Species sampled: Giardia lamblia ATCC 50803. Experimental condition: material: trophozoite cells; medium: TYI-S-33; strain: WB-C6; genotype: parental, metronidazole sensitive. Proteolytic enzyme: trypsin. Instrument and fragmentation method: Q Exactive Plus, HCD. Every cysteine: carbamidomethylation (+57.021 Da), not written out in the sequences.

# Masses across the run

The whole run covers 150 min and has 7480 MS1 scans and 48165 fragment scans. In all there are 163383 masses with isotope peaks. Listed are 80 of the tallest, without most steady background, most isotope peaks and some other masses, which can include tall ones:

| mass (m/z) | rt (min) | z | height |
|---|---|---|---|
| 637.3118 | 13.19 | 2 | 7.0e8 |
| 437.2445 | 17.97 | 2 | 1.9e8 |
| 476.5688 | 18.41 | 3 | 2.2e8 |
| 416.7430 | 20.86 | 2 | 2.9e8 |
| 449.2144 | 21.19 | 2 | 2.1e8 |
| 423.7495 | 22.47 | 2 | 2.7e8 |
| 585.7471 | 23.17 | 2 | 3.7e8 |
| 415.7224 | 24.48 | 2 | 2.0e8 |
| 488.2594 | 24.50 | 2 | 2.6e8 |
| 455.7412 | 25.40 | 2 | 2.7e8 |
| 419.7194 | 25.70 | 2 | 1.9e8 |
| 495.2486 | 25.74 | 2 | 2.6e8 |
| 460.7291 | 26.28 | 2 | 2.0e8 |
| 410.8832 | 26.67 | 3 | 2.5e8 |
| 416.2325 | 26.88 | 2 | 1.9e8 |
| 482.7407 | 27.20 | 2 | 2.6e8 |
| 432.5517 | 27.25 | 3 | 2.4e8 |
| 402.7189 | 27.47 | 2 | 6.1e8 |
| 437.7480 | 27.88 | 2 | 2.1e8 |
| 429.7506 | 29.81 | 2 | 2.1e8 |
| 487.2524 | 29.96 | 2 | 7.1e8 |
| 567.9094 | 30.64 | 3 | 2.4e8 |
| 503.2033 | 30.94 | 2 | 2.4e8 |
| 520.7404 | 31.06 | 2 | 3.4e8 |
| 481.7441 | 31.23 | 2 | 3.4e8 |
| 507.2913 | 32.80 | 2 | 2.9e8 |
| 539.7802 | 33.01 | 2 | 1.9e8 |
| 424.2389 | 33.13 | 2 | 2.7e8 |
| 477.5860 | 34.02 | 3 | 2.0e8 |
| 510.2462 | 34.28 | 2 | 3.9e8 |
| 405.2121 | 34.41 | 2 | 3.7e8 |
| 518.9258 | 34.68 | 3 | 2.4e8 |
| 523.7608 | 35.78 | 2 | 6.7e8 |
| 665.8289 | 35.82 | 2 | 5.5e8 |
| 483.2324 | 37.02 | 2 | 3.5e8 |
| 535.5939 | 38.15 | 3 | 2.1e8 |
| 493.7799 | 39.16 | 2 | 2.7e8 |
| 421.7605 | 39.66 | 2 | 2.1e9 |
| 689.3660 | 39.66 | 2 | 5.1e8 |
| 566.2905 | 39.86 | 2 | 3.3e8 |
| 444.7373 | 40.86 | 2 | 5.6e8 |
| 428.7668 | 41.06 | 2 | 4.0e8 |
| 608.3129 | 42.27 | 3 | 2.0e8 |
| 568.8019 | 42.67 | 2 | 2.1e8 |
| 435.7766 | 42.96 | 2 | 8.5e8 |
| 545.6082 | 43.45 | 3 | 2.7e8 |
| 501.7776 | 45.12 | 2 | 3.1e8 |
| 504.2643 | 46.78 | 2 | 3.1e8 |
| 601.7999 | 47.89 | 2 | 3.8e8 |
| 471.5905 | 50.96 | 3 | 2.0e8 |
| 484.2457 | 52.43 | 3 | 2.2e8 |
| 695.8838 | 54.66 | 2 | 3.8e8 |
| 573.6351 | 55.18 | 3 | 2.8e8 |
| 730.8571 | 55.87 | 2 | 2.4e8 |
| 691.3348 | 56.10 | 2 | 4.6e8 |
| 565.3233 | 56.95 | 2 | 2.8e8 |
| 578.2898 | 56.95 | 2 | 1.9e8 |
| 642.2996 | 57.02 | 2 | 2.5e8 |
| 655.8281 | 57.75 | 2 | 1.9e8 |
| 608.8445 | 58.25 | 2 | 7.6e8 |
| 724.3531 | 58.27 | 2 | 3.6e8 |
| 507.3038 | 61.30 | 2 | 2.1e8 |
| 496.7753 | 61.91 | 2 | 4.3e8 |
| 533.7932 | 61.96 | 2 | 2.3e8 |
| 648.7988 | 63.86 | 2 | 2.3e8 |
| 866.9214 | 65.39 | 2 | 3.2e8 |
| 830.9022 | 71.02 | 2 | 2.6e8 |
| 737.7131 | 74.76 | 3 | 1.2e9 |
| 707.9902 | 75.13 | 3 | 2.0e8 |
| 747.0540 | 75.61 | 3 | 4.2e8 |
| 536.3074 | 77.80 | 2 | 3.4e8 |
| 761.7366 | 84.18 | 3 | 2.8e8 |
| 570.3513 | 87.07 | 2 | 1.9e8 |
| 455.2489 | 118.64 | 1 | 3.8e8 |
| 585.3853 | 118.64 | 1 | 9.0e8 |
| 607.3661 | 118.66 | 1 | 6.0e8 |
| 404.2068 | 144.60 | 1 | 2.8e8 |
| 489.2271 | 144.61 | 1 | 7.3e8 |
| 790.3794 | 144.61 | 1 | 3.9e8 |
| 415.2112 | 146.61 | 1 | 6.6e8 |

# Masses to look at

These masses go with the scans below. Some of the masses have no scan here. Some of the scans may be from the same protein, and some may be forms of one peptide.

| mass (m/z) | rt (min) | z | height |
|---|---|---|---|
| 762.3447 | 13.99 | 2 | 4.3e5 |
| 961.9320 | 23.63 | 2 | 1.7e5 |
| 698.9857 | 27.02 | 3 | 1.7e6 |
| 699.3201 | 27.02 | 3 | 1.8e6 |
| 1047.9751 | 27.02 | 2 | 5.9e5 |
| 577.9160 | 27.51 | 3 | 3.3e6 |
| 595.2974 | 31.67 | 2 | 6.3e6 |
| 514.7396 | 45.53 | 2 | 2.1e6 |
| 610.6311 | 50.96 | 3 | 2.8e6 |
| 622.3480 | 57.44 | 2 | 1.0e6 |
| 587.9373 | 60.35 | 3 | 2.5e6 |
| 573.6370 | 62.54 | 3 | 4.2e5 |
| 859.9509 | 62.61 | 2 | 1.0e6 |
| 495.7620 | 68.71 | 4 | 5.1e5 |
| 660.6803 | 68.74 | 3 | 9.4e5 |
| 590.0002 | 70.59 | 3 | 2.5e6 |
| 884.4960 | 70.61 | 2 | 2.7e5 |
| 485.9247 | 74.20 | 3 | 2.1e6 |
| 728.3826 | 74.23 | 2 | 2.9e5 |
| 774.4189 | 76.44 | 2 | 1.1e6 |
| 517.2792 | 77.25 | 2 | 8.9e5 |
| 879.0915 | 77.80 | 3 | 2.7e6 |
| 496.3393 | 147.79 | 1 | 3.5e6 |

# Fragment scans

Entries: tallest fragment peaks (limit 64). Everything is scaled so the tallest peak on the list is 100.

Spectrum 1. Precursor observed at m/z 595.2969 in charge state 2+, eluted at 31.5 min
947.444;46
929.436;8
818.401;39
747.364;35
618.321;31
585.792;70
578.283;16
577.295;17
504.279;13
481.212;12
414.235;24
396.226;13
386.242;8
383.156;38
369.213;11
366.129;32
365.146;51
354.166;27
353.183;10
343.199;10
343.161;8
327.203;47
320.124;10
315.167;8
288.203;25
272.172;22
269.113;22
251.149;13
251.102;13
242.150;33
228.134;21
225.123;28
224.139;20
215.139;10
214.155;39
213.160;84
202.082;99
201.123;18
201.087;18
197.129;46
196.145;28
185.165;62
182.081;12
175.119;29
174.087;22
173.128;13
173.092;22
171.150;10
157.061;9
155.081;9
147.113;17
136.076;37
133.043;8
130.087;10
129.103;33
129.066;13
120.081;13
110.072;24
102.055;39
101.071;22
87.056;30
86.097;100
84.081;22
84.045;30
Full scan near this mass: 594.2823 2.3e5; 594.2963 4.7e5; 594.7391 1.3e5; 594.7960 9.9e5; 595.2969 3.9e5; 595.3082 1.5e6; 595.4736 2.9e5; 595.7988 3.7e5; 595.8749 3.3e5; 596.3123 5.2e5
Candidates, best first:
#1 QLEAENSELR picked at isotope +1 [99%]
Explained peaks: E-H2O immonium 84.045, L/I immonium 86.097, N immonium 87.056, a1 101.071, E immonium 102.055, y1 175.119, a2 214.155, b2-H2O 224.139, b2-NH3 225.123, b2 242.150, y2 288.203, a3 343.199, b3-H2O 353.183, b3-NH3 354.166, y4 504.279, p-H2O 2+ 585.792, y5 618.321, y6 747.364, y7 818.401, y8-H2O 929.436, y8 947.444

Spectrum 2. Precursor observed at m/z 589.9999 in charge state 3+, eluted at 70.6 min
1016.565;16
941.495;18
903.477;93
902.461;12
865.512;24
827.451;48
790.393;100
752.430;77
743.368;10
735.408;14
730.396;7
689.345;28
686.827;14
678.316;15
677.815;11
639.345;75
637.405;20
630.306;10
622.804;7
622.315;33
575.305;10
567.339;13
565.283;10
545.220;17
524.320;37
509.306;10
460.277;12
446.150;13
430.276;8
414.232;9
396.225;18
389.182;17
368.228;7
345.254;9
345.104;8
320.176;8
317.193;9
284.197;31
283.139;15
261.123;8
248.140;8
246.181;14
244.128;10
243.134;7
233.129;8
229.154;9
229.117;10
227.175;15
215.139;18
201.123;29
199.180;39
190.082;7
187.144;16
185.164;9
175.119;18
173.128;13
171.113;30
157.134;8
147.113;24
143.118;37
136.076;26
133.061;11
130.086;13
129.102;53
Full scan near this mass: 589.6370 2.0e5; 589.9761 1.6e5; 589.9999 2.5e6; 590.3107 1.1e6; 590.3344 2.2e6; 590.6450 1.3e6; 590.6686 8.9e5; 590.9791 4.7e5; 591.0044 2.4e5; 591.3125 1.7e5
Candidates, best first:
#1 DIKPANILITNDDVVK [99%]
Explained peaks: y1-H2O 129.102, y1-NH3 130.086, y1 147.113, y3 2+ 173.128, int(IT-CO) 187.144, int(IL-CO) 199.180, a2 201.123, int(IT) 215.139, int(IL) 227.175, b2 229.117, y2-NH3 229.154, y2 246.181, int(PAN) 283.139, b6 2+ 320.176, int(NDD) 345.104, int(PANI) 396.225, int(TNDD) 446.150, y4 460.277, int(PANIL) 509.306, y5 575.305, b6-NH3 622.315, b6 639.345, y6 689.345, b7-NH3 735.408, b7 752.430, y7 790.393, b8 865.512, y8 903.477, y9 1016.565

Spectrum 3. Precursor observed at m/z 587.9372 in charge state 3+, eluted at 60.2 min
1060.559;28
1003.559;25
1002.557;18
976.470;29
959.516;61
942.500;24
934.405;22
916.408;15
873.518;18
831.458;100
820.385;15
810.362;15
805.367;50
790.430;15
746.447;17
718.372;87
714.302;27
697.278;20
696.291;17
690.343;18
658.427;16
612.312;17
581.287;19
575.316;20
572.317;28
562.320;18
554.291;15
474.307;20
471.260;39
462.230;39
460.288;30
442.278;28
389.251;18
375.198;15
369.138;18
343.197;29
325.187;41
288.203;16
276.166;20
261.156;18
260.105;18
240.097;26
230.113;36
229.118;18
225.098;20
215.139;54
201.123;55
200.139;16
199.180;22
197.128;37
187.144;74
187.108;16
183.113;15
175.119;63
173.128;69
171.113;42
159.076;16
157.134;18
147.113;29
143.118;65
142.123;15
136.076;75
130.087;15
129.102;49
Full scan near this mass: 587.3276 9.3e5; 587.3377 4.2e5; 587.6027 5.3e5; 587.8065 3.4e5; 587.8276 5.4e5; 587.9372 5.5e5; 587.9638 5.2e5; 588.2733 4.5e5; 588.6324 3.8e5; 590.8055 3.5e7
Candidates, best first:
#1 QQEVDNLEDDLSNNK picked at isotope +1 [99%]
Explained peaks: y1-H2O 129.102, y1-NH3 130.087, y1 147.113, b2-NH3 240.097, y2 261.156, b3-NH3 369.138, y3 375.198, y4 462.230, y5 575.316, y6 690.343, b6-H2O 696.291, b6-NH3 697.278, b6 714.302, y7 805.367, b7-NH3 810.362, y8-H2O 916.408, y8 934.405

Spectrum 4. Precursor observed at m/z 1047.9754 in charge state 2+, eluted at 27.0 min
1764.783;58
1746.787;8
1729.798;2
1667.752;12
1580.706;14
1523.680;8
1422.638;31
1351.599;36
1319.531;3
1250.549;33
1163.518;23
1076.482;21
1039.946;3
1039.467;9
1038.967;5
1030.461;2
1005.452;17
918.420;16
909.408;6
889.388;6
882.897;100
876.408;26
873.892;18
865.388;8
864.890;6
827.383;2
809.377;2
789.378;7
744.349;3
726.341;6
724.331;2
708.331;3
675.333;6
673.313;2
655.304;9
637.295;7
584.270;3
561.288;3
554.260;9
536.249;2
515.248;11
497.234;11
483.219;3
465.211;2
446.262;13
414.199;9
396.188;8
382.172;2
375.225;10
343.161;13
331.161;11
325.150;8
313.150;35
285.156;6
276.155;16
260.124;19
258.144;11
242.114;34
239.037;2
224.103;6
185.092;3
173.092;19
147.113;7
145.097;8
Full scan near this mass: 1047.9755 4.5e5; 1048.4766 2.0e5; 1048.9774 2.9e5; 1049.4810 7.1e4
Candidates, best first:
#1 TASAPSGTATSSAESNNDAVEK [99%]
Explained peaks: a2 145.097, y1 147.113, b2 173.092, int(PS) 185.092, b3-H2O 242.114, y2-H2O 258.144, b3 260.124, y2 276.155, b4-H2O 313.150, b4 331.161, int(SAPS) 343.161, y3 375.225, int(PSGTA) 414.199, y4 446.262, b6-H2O 497.234, b6 515.248, b7-H2O 554.260, y5 561.288, b8-H2O 655.304, b8 673.313, y6 675.333, b9-H2O 726.341, b9 744.349, y7 789.378, b10-H2O 827.383, y18-H2O 2+ 873.892, y8 876.408, y18 2+ 882.897, y19-H2O 2+ 909.408, y19 2+ 918.420, y9 1005.452, p-H2O 2+ 1038.967, p-NH3 2+ 1039.467, y10 1076.482, y11 1163.518, y12 1250.549, y13 1351.599, y14 1422.638, y15 1523.680, y16 1580.706, y17 1667.752, y18-H2O 1746.787, y18 1764.783

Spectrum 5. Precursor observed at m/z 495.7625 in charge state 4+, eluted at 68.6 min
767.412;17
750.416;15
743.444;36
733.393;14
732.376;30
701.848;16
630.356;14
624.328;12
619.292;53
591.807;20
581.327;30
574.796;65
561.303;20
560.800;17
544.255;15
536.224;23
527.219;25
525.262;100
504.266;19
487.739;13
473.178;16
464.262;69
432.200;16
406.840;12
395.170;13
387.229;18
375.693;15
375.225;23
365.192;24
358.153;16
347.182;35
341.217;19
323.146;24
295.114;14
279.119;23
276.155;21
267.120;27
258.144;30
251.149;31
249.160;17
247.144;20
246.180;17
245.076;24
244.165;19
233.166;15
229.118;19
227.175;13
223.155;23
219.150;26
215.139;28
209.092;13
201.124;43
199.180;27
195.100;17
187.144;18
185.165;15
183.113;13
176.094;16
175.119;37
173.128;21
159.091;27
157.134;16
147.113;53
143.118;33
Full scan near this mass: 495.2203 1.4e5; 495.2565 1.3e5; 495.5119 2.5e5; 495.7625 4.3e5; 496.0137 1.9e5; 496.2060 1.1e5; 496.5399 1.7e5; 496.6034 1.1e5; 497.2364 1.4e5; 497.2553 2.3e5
Candidates, best first:
#1 HINVLGYHDVVIDEVEK picked at isotope +1 [99%]
Explained peaks: y1 147.113, a2 223.155, b2 251.149, y2-H2O 258.144, y2 276.155, b3-H2O 347.182, int(GYH) 358.153, b3 365.192, y3 375.225, b4 464.262, int(GYHD) 473.178, y4 504.266, b9 2+ 525.262, b10 2+ 574.796, y10 2+ 591.807, y5 619.292, b11 2+ 624.328, y12 2+ 701.848, y6 732.376

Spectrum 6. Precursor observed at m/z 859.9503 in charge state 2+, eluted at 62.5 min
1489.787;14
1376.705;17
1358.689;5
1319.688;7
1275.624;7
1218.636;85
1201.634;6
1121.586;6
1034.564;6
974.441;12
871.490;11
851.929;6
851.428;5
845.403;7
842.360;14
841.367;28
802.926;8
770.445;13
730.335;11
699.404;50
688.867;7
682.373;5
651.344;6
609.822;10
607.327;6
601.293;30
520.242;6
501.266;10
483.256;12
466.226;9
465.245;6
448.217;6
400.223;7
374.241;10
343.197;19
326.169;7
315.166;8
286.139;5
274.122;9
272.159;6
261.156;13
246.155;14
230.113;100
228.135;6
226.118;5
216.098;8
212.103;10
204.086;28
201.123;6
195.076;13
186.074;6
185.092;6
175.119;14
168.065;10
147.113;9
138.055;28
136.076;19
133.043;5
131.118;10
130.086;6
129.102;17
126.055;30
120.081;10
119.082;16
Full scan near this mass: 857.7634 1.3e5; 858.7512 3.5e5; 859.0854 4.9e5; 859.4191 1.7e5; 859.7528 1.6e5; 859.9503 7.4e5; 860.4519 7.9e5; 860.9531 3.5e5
Candidates, best first:
#1 TQLGTPSYTAPEVLNK [99%]
Explained peaks: y1-H2O 129.102, y1-NH3 130.086, Y immonium 136.076, y1 147.113, int(PS) 185.092, b2-H2O 212.103, int(LN) 228.135, b2 230.113, y2 261.156, int(LGT) 272.159, int(TPS) 286.139, b3-NH3 326.169, b3 343.197, y3 374.241, b4 400.223, b5-H2O 483.256, b5 501.266, int(PSYTA) 520.242, y11 2+ 609.822, y12-H2O 2+ 651.344, y6-NH3 682.373, y6 699.404, y7 770.445, y8 871.490, y9 1034.564, y10 1121.586, y11 1218.636, y12 1319.688, y13-H2O 1358.689, y13 1376.705, y14 1489.787

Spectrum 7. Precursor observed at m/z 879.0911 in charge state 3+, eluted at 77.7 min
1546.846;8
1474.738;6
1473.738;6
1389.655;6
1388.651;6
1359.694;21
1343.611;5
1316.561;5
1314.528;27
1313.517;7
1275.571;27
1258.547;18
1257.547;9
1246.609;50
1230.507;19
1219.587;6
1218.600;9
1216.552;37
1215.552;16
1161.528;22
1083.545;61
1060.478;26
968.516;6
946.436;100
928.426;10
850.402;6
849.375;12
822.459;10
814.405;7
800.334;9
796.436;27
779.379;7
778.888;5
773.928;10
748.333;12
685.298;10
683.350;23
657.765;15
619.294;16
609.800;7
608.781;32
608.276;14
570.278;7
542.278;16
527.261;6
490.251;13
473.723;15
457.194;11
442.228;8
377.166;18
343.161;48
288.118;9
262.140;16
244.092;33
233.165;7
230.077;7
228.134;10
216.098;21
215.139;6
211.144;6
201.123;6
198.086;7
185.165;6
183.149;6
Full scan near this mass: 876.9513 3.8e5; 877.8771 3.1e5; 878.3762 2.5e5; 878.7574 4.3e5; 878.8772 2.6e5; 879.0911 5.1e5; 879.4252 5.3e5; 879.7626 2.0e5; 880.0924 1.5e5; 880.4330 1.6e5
Candidates, best first:
#1 FIEHGVITADYLNTNPTEEIDDK picked at isotope +1 [99%]
Explained peaks: int(NT-H2O) 198.086, int(IT) 215.139, int(NT) 216.098, int(LN) 228.134, a2 233.165, y2 262.140, int(TAD) 288.118, y3 377.166, int(PTEE) 457.194, y8 2+ 473.723, y4 490.251, b4 527.261, b10 2+ 542.278, int(PTEEI) 570.278, y5 619.294, b6 683.350, y6 748.333, b14-H2O 2+ 778.888, b14-NH3 2+ 779.379, b7 796.436, y7 849.375, y8-H2O 928.426, y8 946.436, b9 968.516, y9 1060.478, b10 1083.545, y10 1161.528, b11 1246.609, y11-H2O 1257.547, y11-NH3 1258.547, y11 1275.571, b12 1359.694, y12 1388.651, y12 iso1 1389.655, b13 1473.738, b13 iso1 1474.738

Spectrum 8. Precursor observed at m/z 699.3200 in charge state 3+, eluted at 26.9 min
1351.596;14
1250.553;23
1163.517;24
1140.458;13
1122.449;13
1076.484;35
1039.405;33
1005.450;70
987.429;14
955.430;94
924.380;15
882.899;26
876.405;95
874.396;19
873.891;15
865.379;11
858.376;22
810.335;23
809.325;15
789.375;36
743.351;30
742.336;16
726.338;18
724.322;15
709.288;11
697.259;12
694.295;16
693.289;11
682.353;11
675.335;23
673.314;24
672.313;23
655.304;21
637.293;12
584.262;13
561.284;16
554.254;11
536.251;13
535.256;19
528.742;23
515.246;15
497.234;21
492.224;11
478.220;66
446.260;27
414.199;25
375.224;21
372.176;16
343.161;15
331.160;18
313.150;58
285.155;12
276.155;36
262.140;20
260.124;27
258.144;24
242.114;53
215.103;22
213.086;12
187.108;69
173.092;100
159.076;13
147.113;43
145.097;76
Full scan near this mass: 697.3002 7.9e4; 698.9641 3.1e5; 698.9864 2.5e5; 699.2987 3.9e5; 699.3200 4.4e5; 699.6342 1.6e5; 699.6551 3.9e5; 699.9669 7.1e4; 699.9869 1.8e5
Candidates, best first:
#1 TASAPSGTATSSAESNNDAVEK picked at isotope +1 [99%]
Explained peaks: a2 145.097, y1 147.113, int(AS) 159.076, b2 173.092, b3-H2O 242.114, y2-H2O 258.144, b3 260.124, y2 276.155, b4-H2O 313.150, b4 331.160, int(SAPS) 343.161, y3 375.224, int(PSGTA) 414.199, y4 446.260, b6-H2O 497.234, b6 515.246, b7-H2O 554.254, y5 561.284, b8-H2O 655.304, b8 673.314, y6 675.335, b9-H2O 726.338, y7 789.375, y18-H2O 2+ 873.891, y18-H2O 2+ iso1 874.396, y8 876.405, y18 2+ 882.899, y9-H2O 987.429, y9 1005.450, y10 1076.484, y11 1163.517, y12 1250.553, y13 1351.596

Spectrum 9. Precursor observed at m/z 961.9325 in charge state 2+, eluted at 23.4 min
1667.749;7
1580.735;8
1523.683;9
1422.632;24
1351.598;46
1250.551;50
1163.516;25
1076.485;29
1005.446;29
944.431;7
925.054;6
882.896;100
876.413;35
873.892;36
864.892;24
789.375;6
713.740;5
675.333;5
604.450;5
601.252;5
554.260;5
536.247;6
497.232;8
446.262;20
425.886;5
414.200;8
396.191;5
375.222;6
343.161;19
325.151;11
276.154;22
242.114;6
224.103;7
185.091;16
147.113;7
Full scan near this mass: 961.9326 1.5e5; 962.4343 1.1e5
Compared with scan 4, the neutral mass is about 172.09 Da lighter. Shared peaks include scan 4's y10, y11, y12, y13, y14, y15, y17 and y18 2+. Moved by the same mass: that scan's b6 to 343.161 (b4 here).
Candidates, best first:
#1 SAPSGTATSSAESNNDAVEK [99%]
Explained peaks: y1 147.113, int(PS) 185.091, int(PSG-H2O) 224.103, int(PSG) 242.114, y2 276.154, b4-H2O 325.151, b4 343.161, y3 375.222, int(PSGTA) 414.200, y4 446.262, b7-H2O 554.260, y6 675.333, y7 789.375, y18-H2O 2+ 873.892, y8 876.413, y18 2+ 882.896, y9 1005.446, y10 1076.485, y11 1163.516, y12 1250.551, y13 1351.598, y14 1422.632, y15 1523.683, y17 1667.749

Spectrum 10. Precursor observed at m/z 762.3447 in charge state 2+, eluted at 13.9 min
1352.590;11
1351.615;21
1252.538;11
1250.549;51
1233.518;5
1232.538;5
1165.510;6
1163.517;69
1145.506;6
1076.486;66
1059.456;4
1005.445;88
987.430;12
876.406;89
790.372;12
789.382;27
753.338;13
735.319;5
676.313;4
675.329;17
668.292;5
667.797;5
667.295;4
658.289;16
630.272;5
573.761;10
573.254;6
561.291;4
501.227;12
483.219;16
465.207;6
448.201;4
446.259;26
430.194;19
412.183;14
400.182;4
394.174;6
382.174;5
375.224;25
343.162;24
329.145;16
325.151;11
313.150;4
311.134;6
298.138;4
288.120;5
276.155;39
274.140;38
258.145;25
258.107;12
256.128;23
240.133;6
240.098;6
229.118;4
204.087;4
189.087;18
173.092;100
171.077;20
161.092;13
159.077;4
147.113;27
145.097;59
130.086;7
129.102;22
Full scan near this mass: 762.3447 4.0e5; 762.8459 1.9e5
Compared with scan 9, the neutral mass is about 399.18 Da lighter. The peaks in common include that scan's y6, y7, y8, y9, y10, y11, y12 and y13.
Candidates, best first:
#1 TATSSAESNNDAVEK [99%]
Explained peaks: y1-H2O 129.102, y1-NH3 130.086, a2 145.097, y1 147.113, int(SA) 159.077, int(TS-CO) 161.092, int(TS-H2O) 171.077, b2 173.092, int(TS) 189.087, int(VE) 229.118, b3-H2O 256.128, y2-H2O 258.145, b3 274.140, y2 276.155, int(SAE) 288.120, b4-H2O 343.162, y3 375.224, int(NDAV) 400.182, b5-H2O 430.194, y4 446.259, b5 448.201, b6-H2O 501.227, y5 561.291, y11-H2O 2+ 573.254, b7-H2O 630.272, y13-H2O 2+ 667.295, y13-NH3 2+ 667.797, y6 675.329, y13 2+ 676.313, b8 735.319, p-H2O 2+ 753.338, y7 789.382, y8 876.406, y9-H2O 987.430, y9 1005.445, y10-NH3 1059.456, y10 1076.486, y11-H2O 1145.506, y11 1163.517, y12-H2O 1232.538, y12-NH3 1233.518, y12 1250.549, y13 1351.615

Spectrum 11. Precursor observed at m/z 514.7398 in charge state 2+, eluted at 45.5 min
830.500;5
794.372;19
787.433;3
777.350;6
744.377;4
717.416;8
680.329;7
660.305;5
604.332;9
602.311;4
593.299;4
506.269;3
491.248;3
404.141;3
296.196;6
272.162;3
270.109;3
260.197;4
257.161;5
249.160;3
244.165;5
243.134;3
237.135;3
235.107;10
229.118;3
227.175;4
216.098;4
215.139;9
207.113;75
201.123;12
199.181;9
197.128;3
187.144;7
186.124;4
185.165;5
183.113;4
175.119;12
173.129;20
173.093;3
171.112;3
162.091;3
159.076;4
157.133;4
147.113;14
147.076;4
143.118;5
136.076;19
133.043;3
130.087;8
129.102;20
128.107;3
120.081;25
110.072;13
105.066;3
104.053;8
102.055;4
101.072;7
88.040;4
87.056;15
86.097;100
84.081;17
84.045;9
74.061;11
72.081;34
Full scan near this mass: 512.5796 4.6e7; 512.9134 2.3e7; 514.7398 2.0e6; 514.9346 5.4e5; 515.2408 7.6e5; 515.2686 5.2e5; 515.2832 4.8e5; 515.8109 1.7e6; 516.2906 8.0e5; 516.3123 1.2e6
Candidates, best first:
#1 SFNSSDMLK [99%]
Explained peaks: K-NH3 immonium 84.081, L/I immonium 86.097, N immonium 87.056, D immonium 88.040, M immonium 104.053, F immonium 120.081, y1-H2O 129.102, y1-NH3 130.087, y1 147.113, a2 207.113, b2 235.107, y2 260.197, int(NSSD) 404.141, y4 506.269, y5 593.299, y6 680.329, y7-NH3 777.350, y7 794.372

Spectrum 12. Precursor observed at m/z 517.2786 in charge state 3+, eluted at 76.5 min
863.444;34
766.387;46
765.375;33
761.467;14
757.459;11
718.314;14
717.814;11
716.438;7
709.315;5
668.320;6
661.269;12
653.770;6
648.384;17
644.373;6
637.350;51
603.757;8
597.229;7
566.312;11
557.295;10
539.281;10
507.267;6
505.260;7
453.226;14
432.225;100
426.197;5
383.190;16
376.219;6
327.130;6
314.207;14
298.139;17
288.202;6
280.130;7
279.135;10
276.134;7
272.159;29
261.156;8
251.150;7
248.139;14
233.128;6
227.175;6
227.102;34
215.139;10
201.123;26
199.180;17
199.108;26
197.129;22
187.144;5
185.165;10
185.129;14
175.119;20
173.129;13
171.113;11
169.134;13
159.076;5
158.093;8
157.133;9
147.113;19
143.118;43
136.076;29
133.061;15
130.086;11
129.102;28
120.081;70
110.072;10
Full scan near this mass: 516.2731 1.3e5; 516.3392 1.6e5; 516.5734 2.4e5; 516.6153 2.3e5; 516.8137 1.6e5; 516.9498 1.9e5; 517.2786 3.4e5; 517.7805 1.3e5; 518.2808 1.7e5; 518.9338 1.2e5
Candidates, best first:
#1 TEAAALLIPYEAGTK picked at isotope +2 [85%]
Explained peaks: y1-H2O 129.102, y1-NH3 130.086, Y immonium 136.076, y1 147.113, y4 376.219, y7 2+ 383.190, b5-H2O 426.197, y5 505.260, b6-H2O 539.281, b6 557.295, y6 668.320, y7 765.375

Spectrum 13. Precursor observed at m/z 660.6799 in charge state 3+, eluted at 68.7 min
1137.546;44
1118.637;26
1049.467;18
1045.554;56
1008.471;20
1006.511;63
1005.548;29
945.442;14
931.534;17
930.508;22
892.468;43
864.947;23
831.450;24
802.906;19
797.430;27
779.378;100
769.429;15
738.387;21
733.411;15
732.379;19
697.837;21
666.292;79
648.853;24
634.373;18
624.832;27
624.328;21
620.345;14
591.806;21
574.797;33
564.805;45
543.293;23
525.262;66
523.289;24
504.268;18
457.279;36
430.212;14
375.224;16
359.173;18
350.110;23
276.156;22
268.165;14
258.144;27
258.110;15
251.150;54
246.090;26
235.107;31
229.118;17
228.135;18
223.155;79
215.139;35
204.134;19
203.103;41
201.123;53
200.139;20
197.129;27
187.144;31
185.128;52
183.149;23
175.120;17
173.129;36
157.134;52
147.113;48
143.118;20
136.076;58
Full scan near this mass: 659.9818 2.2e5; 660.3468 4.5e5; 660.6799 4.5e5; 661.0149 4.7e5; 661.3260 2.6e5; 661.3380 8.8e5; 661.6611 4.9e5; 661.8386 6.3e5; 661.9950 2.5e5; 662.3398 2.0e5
Candidates, best first:
#1 HINVLGYHDVVIDEVEK picked at isotope +1 [99%]
Explained peaks: Y immonium 136.076, y1 147.113, a2 223.155, b2 251.150, y2-H2O 258.144, y2 276.156, y3 375.224, y4 504.268, b9 2+ 525.262, b10 2+ 574.797, y10 2+ 591.806, b11 2+ 624.328, b11 2+ iso1 624.832, b6 634.373, y6 732.379, b13 2+ 738.387, b7 797.430, b14 2+ 802.906, y7 831.450, y15 2+ 864.947, y8 930.508, y9 1045.554

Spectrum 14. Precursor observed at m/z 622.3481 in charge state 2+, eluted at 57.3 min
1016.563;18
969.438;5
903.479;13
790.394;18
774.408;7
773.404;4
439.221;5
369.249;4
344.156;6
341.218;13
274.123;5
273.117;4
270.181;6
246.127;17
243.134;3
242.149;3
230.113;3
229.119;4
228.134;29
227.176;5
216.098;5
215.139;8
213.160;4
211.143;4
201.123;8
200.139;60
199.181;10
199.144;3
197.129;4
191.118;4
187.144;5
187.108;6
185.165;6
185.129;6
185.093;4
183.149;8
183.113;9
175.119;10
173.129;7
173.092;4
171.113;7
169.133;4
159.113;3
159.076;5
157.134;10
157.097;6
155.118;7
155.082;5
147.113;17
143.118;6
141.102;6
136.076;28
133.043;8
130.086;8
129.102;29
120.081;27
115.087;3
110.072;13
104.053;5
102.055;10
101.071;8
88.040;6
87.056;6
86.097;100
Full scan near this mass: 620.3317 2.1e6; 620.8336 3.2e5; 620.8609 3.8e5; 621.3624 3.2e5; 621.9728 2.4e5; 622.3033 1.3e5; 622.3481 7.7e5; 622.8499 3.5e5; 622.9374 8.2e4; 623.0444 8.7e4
Against scan 2, this peptide measures about 524.30 Da lighter. The peaks in common include that scan's y1, y7, y8 and y9. Moved by the same mass: that scan's b7 to 228.134 (b2 here), b8 to 341.218 (b3 here).
Candidates, best first:
#1 NILITNDDVVK [75%]
Explained peaks: L/I immonium 86.097, a1 87.056, D immonium 88.040, y1-H2O 129.102, y1-NH3 130.086, y1 147.113, int(IT-CO) 187.144, int(IT-H2O) 197.129, int(VV) 199.144, int(IL-CO) 199.181, a2 200.139, int(IT) 215.139, int(TN) 216.098, int(IL) 227.176, b2 228.134, b3 341.218, y7 790.394, y8 903.479, y9 1016.563

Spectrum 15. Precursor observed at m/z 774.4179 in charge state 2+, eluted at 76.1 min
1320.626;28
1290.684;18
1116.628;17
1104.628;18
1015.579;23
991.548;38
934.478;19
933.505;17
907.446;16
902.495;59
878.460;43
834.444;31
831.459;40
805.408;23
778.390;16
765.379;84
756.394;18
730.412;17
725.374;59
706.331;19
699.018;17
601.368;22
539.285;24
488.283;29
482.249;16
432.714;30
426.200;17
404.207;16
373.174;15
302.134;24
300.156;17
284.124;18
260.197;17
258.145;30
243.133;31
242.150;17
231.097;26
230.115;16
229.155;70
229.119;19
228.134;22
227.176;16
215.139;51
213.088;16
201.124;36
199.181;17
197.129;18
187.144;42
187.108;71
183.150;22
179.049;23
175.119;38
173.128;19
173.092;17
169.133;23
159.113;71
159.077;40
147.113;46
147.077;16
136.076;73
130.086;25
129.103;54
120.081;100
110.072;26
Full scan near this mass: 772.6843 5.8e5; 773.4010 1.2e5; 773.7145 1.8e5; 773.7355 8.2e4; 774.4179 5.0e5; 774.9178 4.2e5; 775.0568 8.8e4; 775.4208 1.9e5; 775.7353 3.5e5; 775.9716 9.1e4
Candidates, best first:
#1 TEAAALLIPYEAGTK [99%]
Explained peaks: y1-H2O 129.103, y1-NH3 130.086, Y immonium 136.076, y1 147.113, b2-H2O 213.088, int(AGT) 230.115, b2 231.097, b3-H2O 284.124, b3 302.134, b4 373.174, b5-H2O 426.200, b6-H2O 539.285, y7 765.379, y8 878.460, y9 991.548, y10 1104.628

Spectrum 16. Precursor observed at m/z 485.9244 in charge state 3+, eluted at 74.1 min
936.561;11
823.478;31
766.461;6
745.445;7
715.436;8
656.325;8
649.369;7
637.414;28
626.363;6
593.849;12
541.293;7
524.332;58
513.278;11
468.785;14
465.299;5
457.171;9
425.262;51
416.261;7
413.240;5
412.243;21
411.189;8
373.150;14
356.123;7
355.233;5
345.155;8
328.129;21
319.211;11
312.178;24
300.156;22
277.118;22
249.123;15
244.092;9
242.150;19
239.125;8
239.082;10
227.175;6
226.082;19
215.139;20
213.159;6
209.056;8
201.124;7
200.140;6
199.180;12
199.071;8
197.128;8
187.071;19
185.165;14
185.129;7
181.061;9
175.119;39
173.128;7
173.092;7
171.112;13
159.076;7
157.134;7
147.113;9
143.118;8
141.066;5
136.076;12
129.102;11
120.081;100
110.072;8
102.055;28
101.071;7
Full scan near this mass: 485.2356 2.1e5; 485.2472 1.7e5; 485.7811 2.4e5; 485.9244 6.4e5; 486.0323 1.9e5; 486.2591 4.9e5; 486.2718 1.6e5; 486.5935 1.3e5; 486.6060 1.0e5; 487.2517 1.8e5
Candidates, best first:
#1 ENFELGEIVIHR [99%]
Explained peaks: a1 102.055, H immonium 110.072, F immonium 120.081, int(LG-CO) 143.118, int(GE-CO) 159.076, int(LG) 171.112, y1 175.119, int(IV-CO) 185.165, int(GE) 187.071, int(IV) 213.159, b2-H2O 226.082, b2 244.092, int(FE-CO) 249.123, int(FE) 277.118, int(ELG) 300.156, y2 312.178, y5 2+ 319.211, b3-H2O 373.150, y7 2+ 412.243, int(LGEI) 413.240, y3 425.262, y8 2+ 468.785, y4 524.332, y5 637.414, y6 766.461, y7 823.478, y8 936.561

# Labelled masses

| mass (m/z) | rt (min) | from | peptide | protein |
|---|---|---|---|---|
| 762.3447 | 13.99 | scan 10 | TATSSAESNNDAVEK | non-specific serine/threonine protein kinase (A8BXP9) |
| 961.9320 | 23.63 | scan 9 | SAPSGTATSSAESNNDAVEK | non-specific serine/threonine protein kinase (A8BXP9) |
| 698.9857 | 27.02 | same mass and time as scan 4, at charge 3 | TASAPSGTATSSAESNNDAVEK | non-specific serine/threonine protein kinase (A8BXP9) |
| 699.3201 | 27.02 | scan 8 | TASAPSGTATSSAESNNDAVEK picked at isotope +1 | non-specific serine/threonine protein kinase (A8BXP9) |
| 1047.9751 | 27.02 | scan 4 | TASAPSGTATSSAESNNDAVEK | non-specific serine/threonine protein kinase (A8BXP9) |
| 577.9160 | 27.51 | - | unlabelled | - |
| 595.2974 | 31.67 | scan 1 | QLEAENSELR picked at isotope +1 | non-specific serine/threonine protein kinase (A8BXP9) |
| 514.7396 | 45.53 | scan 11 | SFNSSDMLK | non-specific serine/threonine protein kinase (A8BXP9) |
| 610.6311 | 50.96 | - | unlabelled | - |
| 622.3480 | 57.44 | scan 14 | NILITNDDVVK (uncertain) | non-specific serine/threonine protein kinase (A8BXP9), if the peptide is right |
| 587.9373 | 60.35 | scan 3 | QQEVDNLEDDLSNNK picked at isotope +1 | non-specific serine/threonine protein kinase (A8BXP9) |
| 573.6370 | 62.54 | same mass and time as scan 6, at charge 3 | TQLGTPSYTAPEVLNK | non-specific serine/threonine protein kinase (A8BXP9) |
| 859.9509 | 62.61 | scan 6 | TQLGTPSYTAPEVLNK | non-specific serine/threonine protein kinase (A8BXP9) |
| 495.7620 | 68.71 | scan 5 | HINVLGYHDVVIDEVEK picked at isotope +1 | non-specific serine/threonine protein kinase (A8BXP9) |
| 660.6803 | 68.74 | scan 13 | HINVLGYHDVVIDEVEK picked at isotope +1 | non-specific serine/threonine protein kinase (A8BXP9) |
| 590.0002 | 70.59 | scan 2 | DIKPANILITNDDVVK | non-specific serine/threonine protein kinase (A8BXP9) |
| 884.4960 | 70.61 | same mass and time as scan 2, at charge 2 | DIKPANILITNDDVVK | non-specific serine/threonine protein kinase (A8BXP9) |
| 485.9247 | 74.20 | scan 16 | ENFELGEIVIHR | non-specific serine/threonine protein kinase (A8BXP9) |
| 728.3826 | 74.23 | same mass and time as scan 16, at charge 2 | ENFELGEIVIHR | non-specific serine/threonine protein kinase (A8BXP9) |
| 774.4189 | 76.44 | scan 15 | TEAAALLIPYEAGTK | non-specific serine/threonine protein kinase (A8BXP9) |
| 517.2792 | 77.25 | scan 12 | TEAAALLIPYEAGTK picked at isotope +2 | non-specific serine/threonine protein kinase (A8BXP9) |
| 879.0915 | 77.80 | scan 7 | FIEHGVITADYLNTNPTEEIDDK picked at isotope +1 | non-specific serine/threonine protein kinase (A8BXP9) |
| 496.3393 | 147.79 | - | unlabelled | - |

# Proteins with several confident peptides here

- Scans 1, 2, 3, 4, 5, 6, 7, 8, 9, 10, 11, 12, 13, 15 and 16: 12 peptides of non-specific serine/threonine protein kinase (GL50803_008445, A8BXP9). These scans cover residues 66-82, 135-162, 171-195, 277-299, 314-328, 339-360, 374-383 and 458-472 of its 597 residues. Scan 14 may belong here too.